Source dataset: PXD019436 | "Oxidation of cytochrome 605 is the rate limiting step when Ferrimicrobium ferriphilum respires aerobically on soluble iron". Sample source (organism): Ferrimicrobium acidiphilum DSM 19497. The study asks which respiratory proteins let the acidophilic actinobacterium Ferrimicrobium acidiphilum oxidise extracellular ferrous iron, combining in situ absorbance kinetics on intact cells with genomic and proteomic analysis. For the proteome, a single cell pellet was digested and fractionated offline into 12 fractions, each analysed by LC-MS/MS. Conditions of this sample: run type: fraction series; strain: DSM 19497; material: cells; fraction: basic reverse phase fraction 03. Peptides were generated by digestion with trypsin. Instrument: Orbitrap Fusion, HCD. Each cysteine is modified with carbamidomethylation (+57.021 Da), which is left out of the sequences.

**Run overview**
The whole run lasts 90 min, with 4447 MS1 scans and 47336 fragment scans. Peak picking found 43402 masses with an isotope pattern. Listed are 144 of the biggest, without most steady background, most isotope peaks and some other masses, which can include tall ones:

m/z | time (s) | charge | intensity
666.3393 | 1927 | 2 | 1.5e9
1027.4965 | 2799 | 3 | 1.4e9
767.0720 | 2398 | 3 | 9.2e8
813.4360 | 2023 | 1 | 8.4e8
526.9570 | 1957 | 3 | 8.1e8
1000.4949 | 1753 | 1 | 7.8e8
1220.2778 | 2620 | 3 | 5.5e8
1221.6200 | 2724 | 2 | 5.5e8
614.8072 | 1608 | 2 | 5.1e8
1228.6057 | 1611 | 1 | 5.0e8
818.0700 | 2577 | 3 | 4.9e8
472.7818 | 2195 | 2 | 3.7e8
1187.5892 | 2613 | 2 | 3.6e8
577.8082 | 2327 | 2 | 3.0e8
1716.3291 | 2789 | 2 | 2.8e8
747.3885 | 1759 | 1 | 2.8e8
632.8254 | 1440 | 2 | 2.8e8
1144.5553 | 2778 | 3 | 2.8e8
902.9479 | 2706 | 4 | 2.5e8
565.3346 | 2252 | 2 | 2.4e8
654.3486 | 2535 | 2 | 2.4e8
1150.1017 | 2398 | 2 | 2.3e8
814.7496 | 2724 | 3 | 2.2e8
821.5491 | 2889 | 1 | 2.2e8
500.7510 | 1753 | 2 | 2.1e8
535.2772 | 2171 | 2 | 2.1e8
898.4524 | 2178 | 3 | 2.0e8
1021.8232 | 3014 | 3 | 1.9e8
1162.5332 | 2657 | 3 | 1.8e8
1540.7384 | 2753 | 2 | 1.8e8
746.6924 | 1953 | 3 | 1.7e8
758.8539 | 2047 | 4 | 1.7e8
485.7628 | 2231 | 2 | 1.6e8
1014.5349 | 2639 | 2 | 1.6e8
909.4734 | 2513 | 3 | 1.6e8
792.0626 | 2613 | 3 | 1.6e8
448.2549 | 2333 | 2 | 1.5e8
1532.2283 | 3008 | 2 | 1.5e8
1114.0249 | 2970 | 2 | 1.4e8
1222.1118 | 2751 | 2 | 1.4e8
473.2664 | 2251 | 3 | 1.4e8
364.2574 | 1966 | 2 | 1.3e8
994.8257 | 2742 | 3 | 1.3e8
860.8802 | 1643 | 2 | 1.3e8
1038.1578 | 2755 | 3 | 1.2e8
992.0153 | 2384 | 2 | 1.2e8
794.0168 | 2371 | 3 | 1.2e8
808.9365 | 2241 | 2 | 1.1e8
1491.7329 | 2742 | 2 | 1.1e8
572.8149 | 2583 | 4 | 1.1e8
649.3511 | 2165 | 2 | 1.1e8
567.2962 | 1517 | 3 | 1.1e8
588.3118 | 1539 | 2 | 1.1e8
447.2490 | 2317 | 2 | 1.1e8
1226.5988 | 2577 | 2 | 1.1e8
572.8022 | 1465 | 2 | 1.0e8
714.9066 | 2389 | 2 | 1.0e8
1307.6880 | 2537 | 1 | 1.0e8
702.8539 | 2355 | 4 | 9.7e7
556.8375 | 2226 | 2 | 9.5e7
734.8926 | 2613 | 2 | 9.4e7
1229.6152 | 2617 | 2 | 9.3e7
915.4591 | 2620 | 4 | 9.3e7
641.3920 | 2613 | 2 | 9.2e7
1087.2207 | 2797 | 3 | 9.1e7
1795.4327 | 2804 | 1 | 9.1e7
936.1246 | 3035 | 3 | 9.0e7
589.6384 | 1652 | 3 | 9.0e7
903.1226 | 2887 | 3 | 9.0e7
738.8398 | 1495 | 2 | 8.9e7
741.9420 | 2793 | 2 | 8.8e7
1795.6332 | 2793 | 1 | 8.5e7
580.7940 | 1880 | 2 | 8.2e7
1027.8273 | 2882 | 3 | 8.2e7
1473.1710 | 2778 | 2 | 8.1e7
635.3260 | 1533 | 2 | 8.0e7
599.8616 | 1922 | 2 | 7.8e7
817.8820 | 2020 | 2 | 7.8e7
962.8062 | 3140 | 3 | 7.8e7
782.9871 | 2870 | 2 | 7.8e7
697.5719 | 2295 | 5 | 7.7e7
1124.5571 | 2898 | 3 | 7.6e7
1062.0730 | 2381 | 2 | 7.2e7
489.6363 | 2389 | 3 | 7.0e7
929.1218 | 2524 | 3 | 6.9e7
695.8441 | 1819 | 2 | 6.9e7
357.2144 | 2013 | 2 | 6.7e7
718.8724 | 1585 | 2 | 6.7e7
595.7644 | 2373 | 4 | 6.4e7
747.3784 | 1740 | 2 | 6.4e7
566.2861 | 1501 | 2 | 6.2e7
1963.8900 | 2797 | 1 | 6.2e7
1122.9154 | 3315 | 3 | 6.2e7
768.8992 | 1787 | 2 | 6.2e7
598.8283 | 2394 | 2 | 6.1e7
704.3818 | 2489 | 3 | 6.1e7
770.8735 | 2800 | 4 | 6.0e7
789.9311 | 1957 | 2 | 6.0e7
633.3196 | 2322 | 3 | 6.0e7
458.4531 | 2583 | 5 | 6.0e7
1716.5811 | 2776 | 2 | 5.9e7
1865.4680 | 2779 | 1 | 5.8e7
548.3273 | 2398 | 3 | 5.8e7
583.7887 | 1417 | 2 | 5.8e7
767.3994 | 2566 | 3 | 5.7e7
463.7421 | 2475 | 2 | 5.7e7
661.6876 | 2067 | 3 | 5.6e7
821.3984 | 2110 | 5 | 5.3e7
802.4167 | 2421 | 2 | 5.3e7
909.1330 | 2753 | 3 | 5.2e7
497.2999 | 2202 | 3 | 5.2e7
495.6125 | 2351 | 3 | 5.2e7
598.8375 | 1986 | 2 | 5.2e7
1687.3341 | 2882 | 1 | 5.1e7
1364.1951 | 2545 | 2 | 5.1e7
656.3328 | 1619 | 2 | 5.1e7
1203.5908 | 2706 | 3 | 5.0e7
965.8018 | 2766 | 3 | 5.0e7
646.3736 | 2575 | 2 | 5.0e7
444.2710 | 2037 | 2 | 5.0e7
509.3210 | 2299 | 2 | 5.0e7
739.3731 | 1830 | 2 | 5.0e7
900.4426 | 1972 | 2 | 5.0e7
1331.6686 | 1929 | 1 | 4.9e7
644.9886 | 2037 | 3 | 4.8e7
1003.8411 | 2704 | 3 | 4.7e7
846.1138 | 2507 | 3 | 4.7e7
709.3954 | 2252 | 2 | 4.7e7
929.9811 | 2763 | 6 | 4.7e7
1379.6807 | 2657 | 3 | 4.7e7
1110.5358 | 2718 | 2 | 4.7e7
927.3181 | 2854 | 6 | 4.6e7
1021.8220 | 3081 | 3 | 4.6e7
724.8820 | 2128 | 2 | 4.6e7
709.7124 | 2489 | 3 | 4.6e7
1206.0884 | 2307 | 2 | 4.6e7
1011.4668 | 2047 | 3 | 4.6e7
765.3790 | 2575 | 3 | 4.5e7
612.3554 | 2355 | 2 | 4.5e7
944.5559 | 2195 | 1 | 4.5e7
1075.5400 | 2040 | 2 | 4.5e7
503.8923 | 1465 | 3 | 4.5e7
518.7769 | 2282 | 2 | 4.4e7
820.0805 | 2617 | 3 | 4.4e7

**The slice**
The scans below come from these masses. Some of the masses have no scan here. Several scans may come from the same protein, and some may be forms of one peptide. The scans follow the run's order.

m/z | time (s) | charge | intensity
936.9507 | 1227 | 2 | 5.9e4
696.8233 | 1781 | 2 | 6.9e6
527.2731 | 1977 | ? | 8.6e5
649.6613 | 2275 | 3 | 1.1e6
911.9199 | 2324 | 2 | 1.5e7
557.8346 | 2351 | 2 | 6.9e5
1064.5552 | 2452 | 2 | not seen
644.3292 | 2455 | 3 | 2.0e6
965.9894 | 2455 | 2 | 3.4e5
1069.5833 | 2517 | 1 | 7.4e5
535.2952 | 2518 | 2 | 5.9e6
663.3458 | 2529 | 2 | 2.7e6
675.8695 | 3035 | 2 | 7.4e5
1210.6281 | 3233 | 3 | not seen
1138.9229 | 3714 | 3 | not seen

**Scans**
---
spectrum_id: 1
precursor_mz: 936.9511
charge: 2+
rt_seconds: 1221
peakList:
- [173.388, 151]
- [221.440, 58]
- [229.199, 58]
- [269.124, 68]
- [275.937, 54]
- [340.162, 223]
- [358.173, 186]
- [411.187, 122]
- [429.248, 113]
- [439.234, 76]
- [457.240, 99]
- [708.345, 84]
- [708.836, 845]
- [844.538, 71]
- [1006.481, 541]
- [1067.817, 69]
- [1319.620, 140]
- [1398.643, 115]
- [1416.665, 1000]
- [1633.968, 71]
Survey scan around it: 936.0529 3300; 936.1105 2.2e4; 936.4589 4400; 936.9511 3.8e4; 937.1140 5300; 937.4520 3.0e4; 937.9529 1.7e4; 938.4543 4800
Putative peptide: none found

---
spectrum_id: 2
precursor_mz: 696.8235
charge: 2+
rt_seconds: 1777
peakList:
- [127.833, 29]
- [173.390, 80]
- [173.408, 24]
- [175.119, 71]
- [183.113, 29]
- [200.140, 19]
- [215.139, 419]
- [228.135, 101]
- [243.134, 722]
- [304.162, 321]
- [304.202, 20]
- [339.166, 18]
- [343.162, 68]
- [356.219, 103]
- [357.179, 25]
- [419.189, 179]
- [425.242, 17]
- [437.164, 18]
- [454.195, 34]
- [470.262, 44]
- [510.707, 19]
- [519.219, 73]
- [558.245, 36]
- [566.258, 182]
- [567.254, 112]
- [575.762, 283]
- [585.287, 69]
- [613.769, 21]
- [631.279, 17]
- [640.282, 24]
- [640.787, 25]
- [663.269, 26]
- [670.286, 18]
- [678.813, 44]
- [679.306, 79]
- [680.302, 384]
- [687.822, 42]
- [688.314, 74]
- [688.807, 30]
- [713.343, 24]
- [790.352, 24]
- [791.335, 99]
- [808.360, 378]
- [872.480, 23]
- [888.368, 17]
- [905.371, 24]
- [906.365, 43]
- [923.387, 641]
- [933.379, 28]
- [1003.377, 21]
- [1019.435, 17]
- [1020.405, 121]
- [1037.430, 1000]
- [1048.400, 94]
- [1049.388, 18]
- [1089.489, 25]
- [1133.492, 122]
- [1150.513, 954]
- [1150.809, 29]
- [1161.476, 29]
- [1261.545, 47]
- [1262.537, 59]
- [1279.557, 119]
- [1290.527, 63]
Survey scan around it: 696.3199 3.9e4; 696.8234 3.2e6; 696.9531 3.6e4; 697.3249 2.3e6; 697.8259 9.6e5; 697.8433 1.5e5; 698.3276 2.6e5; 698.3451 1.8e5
Putative peptide: LELNDQNFDER (high)
From: Thioredoxin (trxA2, A0A0D8FT52)
Fragment assignments:
175.119	y1+
200.140	int LN-CO
215.139	a2+
228.135	int LN
243.134	b2+
304.162	y2+
339.166	int ELN-H2O
343.162	int LND
356.219	b3+
357.179	int ELN
419.189	y3+
470.262	b4+
510.707	y8-NH3++
519.219	y8++
566.258	y4+
575.762	y9++
585.287	b5+
631.279	y10-H2O++
640.282	y10++
640.787	y10++ 13C
663.269	y5-NH3+
680.302	y5+
687.822	parent-H2O++
688.314	parent-NH3++
713.343	b6+
790.352	y6-H2O+
791.335	y6-NH3+
808.360	y6+
905.371	y7-H2O+
906.365	y7-NH3+
923.387	y7+
1020.405	y8-NH3+
1037.430	y8+
1089.489	b9+
1133.492	y9-NH3+
1150.513	y9+
1261.545	y10-H2O+
1262.537	y10-NH3+
1279.557	y10+

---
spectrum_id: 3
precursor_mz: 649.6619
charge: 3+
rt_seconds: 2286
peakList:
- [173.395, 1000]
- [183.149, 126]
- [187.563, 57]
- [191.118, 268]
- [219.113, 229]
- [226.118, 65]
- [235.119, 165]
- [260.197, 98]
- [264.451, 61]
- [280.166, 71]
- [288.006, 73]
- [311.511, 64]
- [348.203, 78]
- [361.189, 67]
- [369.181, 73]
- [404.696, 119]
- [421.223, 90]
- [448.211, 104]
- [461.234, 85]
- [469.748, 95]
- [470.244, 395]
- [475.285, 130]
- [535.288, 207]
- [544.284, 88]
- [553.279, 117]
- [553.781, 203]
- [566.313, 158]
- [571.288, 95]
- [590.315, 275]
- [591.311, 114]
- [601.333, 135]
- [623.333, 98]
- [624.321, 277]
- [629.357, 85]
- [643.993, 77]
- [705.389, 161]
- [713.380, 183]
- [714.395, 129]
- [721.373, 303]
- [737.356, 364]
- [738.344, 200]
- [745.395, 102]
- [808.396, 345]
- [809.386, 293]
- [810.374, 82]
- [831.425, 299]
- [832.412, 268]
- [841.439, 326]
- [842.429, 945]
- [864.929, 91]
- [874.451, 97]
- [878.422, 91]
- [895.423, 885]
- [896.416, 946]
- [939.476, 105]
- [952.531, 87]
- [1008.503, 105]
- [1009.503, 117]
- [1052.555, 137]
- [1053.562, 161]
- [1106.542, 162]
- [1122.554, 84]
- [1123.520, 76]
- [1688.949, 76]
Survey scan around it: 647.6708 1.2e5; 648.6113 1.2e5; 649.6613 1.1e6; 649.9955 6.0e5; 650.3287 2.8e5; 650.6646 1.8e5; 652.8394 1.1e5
Putative peptide: not identified

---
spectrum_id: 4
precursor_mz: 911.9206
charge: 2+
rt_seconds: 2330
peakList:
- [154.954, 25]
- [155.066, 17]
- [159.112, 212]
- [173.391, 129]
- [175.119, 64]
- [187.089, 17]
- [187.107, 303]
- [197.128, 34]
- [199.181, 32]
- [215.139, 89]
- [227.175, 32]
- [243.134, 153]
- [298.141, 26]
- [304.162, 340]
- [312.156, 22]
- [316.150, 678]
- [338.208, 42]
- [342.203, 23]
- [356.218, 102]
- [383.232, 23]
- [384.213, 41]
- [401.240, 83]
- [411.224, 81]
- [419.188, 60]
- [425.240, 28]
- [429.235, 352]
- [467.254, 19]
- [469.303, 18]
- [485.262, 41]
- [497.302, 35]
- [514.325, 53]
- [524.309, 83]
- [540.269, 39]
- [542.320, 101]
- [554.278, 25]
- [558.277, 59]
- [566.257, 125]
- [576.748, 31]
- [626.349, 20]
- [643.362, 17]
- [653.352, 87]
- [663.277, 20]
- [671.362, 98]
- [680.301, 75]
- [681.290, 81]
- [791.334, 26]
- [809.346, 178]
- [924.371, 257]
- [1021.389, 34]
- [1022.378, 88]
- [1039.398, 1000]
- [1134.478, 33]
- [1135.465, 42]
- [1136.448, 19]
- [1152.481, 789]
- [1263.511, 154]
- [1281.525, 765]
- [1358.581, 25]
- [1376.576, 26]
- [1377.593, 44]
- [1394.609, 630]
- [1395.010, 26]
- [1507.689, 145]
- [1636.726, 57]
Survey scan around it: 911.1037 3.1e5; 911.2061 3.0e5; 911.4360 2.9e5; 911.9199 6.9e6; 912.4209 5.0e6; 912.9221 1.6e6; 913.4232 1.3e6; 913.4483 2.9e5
Compared with scan 2, this peptide measures about 430.19 Da heavier. Shared peaks include that scan's y1+, y2+, y3+, y4+ and y5+.
Putative peptide: SVEILELN[Deamidated]DQ[Deamidated]NFDER (fairly high) or SVEILELN[Deamidated]DQN[Deamidated]FDER (very low)
These differ only in where the modification sits.
From: Thioredoxin (trxA2, A0A0D8FT52)
Fragment assignments (first sequence):
159.112	a2+
175.119	y1+
187.107	b2+
199.181	int IL-CO
215.139	int EI-CO
227.175	int IL
243.134	int EI
298.141	b3-H2O+
304.162	y2+
316.150	b3+
338.208	int EIL-H2O
342.203	int VEI
356.218	int EIL
401.240	a4+
411.224	b4-H2O+
419.188	y3+
429.235	b4+
469.303	int ILEL
485.262	int EILE
514.325	a5+
524.309	b5-H2O+
542.320	b5+
566.257	y4+
576.748	y9++
643.362	a6+
653.352	b6-H2O+
663.277	y5-NH3+
671.362	b6+
680.301	y5+
791.334	y6-H2O+
809.346	y6+
924.371	y7+
1021.389	y8-H2O+
1022.378	y8-NH3+
1039.398	y8+
1134.478	y9-H2O+
1135.465	y9-NH3+
1152.481	y9+
1263.511	y10-H2O+
1281.525	y10+
1377.593	y11-NH3+
1394.609	y11+
1507.689	y12+
1636.726	y13+

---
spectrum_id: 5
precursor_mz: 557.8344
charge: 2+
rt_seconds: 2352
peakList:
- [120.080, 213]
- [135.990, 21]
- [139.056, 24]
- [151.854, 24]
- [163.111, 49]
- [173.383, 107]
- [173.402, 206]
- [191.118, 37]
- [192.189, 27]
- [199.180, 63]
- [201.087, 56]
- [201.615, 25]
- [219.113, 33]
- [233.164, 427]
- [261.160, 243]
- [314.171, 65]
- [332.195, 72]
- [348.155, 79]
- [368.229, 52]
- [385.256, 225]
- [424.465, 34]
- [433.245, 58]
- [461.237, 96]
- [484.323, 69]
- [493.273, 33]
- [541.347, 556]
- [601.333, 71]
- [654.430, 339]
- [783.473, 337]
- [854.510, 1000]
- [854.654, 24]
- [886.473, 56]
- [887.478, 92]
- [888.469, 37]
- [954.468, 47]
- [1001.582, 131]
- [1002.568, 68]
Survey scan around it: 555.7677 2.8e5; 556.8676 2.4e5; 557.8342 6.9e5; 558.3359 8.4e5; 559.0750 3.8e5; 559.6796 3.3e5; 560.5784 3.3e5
Putative peptide: LFAELGVPIR (high)
From: Daunorubicin/doxorubicin resistance ATP-binding protein DrrA (drrA3, A0A0D8FR01)
Fragment assignments:
120.080	imm. F
191.118	int FA-CO
201.087	int AE
219.113	int FA
233.164	a2+
261.160	b2+
314.171	int AEL
332.195	b3+
348.155	int FAE
368.229	y3-NH3+
385.256	y3+
433.245	a4+
461.237	b4+
484.323	y4+
541.347	y5+
654.430	y6+
783.473	y7+
854.510	y8+
1001.582	y9+

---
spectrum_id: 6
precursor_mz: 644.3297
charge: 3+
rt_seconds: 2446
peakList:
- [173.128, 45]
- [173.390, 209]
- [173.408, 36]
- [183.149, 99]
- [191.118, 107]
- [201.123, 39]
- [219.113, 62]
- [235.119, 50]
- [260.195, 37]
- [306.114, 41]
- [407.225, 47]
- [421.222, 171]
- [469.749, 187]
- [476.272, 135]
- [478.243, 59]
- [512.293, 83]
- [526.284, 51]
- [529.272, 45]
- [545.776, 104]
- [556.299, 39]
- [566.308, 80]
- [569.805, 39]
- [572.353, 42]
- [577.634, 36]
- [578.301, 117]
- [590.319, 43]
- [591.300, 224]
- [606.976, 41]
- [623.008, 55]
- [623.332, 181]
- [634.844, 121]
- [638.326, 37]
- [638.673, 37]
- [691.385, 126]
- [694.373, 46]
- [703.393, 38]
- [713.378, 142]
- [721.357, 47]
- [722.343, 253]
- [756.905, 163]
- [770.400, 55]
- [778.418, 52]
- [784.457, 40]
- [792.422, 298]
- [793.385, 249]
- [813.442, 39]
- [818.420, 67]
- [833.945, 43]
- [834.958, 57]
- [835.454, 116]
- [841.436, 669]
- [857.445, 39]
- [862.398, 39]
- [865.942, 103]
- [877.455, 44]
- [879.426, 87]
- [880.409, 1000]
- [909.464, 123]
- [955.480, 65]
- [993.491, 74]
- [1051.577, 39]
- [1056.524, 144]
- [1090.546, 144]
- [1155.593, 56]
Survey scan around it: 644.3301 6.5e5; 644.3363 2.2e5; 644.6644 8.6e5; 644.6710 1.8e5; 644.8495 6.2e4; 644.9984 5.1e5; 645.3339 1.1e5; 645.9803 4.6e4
Putative peptide: AFPHIFQPLSAMN[Deamidated]SQ[Deamidated]IK (high)
From: Uncharacterized protein (FEAC_18960, A0A0D8FVY4)
Fragment assignments:
173.128	int LS-CO
191.118	a2+
201.123	int LS
219.113	b2+
235.119	int PH
260.195	y2+
421.222	b7++
469.749	b8++
476.272	y4+
526.284	b9++
545.776	y10++
566.308	b5+
569.805	b10++
591.300	y5+
623.332	int PHIFQ
638.326	parent-H2O+++
713.378	b6+
722.343	y6+
793.385	y7+
813.442	a7+
841.436	b7+
862.398	y8-H2O+
880.409	y8+
993.491	y9+
1051.577	b9+
1090.546	y10+

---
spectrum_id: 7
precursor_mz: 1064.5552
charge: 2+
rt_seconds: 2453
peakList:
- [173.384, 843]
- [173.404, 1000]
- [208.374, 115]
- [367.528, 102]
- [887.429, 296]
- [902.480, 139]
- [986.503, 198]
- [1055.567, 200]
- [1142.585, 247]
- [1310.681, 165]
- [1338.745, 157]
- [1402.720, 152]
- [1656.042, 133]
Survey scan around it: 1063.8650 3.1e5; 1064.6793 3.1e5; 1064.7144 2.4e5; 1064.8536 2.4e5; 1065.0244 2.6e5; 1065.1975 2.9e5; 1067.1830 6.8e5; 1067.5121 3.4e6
Putative peptide: IAGDLQQIFGVVPNGAEGSQK (fairly high)
From: Uncharacterized protein (FEAC_18960, A0A0D8FVY4)
Fragment assignments:
887.429	y9+
986.503	y10+
1055.567	parent-H2O++
1142.585	y12+
1338.745	b13+
1402.720	y14+

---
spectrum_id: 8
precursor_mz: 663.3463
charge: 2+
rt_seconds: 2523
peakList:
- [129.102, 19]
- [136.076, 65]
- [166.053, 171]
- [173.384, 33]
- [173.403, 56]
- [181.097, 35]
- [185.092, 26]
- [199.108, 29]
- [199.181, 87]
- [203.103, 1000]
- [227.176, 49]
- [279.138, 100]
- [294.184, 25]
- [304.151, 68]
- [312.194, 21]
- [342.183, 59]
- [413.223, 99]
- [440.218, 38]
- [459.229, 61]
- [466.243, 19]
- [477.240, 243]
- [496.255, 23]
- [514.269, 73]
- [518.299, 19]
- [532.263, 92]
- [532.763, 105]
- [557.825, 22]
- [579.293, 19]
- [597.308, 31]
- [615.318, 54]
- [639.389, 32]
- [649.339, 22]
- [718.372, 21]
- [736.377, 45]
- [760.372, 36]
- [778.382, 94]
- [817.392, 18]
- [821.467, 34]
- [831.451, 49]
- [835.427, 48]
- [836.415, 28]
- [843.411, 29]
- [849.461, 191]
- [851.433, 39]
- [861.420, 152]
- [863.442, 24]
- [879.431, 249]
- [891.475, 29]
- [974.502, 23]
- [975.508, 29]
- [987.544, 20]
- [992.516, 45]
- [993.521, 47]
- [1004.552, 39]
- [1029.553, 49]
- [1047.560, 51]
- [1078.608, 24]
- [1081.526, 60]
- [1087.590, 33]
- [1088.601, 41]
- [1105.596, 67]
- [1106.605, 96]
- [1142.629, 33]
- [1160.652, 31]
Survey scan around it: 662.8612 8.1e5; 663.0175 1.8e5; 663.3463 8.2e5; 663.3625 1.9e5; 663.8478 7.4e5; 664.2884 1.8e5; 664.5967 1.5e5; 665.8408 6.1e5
Putative peptide: KFEIMSIPTLM[Oxidation] (high)
From: Thioredoxin (trxA2, A0A0D8FT52)
Fragment assignments:
166.053	y1+
279.138	y2+
294.184	int IPT-H2O
312.194	int IPT
459.229	y4-H2O+
477.240	y4+
518.299	b4+
649.339	b5+
718.372	b6-H2O+
736.377	b6+
821.467	a7+
831.451	b7-H2O+
849.461	b7+
1029.553	b9-H2O+
1047.560	b9+
1142.629	b10-H2O+
1160.652	b10+

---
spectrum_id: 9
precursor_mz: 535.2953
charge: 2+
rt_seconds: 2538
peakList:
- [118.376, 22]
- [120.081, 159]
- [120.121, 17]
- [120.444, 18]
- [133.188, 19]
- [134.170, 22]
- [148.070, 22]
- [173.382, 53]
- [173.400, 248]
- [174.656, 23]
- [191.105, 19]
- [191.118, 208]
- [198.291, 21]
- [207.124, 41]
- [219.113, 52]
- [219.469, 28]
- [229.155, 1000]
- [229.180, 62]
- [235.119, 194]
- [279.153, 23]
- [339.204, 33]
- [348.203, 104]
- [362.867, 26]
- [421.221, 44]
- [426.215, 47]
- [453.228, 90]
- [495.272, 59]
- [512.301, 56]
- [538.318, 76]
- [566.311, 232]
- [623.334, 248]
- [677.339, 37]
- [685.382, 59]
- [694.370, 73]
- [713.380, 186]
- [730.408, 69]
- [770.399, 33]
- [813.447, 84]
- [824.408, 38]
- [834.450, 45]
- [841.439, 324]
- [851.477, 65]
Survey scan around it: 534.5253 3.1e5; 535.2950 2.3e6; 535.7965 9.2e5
Compared with scan 6, the neutral mass is about 861.39 Da lighter. Recurring here: scan 6's b2+, b5+, b6+, b7+ and b7++. Shifted by that mass: scan 6's y10+ to 229.155 (y2+ here).
Putative peptide: AFPHIFQPL (high)
From: Uncharacterized protein (FEAC_18960, A0A0D8FVY4)
Fragment assignments:
120.081	imm. F
191.118	a2+
207.124	int PH-CO
219.113	b2+
229.155	y2+
235.119	int PH
339.204	y3-H2O+
348.203	int PHI
421.221	b7++
453.228	b4+
495.272	int FPHI
538.318	a5+
566.311	b5+
623.334	int PHIFQ
685.382	a6+
713.380	b6+
813.447	a7+
824.408	b7-NH3+
834.450	y7-NH3+
841.439	b7+
851.477	y7+

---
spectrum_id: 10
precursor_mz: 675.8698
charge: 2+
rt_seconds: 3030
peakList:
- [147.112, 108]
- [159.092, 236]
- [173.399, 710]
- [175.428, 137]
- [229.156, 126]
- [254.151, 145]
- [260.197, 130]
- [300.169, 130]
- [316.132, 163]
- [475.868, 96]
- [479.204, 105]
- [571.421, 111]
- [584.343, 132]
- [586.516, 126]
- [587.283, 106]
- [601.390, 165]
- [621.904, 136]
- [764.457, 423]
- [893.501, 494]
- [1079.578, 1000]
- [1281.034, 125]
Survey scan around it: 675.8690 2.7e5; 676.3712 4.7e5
Putative peptide: ASIWEYIIDLK (high)
From: Daunorubicin/doxorubicin resistance ATP-binding protein DrrA (drrA3, A0A0D8FR01)
Fragment assignments:
147.112	y1+
159.092	imm. W
254.151	b3-H2O+
260.197	y2+
300.169	int IW
316.132	int WE
587.283	b5+
601.390	y5+
764.457	y6+
893.501	y7+
1079.578	y8+

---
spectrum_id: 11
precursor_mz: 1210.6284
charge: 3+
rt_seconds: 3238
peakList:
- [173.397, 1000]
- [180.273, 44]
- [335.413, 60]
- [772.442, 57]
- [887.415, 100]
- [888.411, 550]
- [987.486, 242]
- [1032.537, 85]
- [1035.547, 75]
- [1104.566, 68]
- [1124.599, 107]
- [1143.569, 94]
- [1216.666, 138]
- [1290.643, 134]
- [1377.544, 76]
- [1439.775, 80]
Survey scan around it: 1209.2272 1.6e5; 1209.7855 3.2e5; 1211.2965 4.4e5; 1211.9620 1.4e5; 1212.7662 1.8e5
Putative peptide: EIVAAYGTNIAISPTIAGDLQQIFGVVPN[Deamidated]GAEGSQK (low) or EIVAAYGTNIAISPTIAGDLQQIFGVVPNGAEGSQ[Deamidated]K (very low)
These differ only in where the modification sits.
From: Uncharacterized protein (FEAC_18960, A0A0D8FVY4), if the peptide is right
Fragment assignments (first sequence):
888.411	y9+
987.486	y10+
1032.537	b10+
1143.569	y12+
1216.666	b12+
1290.643	y13+

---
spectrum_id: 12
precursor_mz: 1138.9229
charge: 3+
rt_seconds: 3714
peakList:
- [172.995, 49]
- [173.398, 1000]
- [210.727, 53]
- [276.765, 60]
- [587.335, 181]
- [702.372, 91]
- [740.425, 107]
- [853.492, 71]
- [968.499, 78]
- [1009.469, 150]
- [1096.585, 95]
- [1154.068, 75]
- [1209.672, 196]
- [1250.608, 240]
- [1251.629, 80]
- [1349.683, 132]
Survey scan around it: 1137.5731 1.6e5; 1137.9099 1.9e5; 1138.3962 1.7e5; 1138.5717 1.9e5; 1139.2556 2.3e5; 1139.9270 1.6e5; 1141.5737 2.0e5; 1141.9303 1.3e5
Putative peptide: IVDAIDLLDQLPTDSETLLVLQCFDPMIAR (fairly high)
From: Nucleoside triphosphate pyrophosphohydrolase (mazG, A0A0D8FXT1)
Fragment assignments:
587.335	y5+
702.372	y6+
740.425	b7+
853.492	b8+
1009.469	y8+
1096.585	b10+
1209.672	b11+
1250.608	y10+
1349.683	y11+

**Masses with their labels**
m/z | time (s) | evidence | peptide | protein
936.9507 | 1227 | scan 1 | unlabelled | -
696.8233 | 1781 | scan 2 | LELNDQNFDER | trxA2
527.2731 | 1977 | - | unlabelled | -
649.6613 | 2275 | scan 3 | unlabelled | -
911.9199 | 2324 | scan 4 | SVEILELN[Deamidated]DQ[Deamidated]NFDER (site uncertain) | trxA2
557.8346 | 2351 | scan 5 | LFAELGVPIR | drrA3
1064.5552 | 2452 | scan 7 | IAGDLQQIFGVVPNGAEGSQK | Uncharacterized protein (A0A0D8FVY4)
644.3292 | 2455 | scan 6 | AFPHIFQPLSAMN[Deamidated]SQ[Deamidated]IK | Uncharacterized protein (A0A0D8FVY4)
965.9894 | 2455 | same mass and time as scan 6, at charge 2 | AFPHIFQPLSAMN[Deamidated]SQ[Deamidated]IK | Uncharacterized protein (A0A0D8FVY4)
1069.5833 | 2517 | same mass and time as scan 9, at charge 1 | AFPHIFQPL | Uncharacterized protein (A0A0D8FVY4)
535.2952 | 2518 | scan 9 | AFPHIFQPL | Uncharacterized protein (A0A0D8FVY4)
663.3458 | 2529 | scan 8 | KFEIMSIPTLM[Oxidation] | trxA2
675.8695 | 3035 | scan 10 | ASIWEYIIDLK | drrA3
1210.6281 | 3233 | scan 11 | EIVAAYGTNIAISPTIAGDLQQIFGVVPN[Deamidated]GAEGSQK (only a guess) | Uncharacterized protein (A0A0D8FVY4), if the peptide is right
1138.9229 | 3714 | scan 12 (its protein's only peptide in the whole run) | IVDAIDLLDQLPTDSETLLVLQCFDPMIAR | mazG (rests on one peptide)

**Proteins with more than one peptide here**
- Scans 2, 4 and 8: 3 peptides of Thioredoxin (trxA2, A0A0D8FT52). These scans cover residues 2-16 and 70-80 of its 110 residues.
- Scans 5 and 10: 2 peptides of Daunorubicin/doxorubicin resistance ATP-binding protein DrrA (drrA3, A0A0D8FR01). These scans cover residues 191-201 and 293-302 of its 344 residues.
- Scans 6, 7 and 9: 3 peptides of Uncharacterized protein (FEAC_18960, A0A0D8FVY4). These scans cover residues 647-663 and 869-889 of its 954 residues. Scan 11 may belong here too.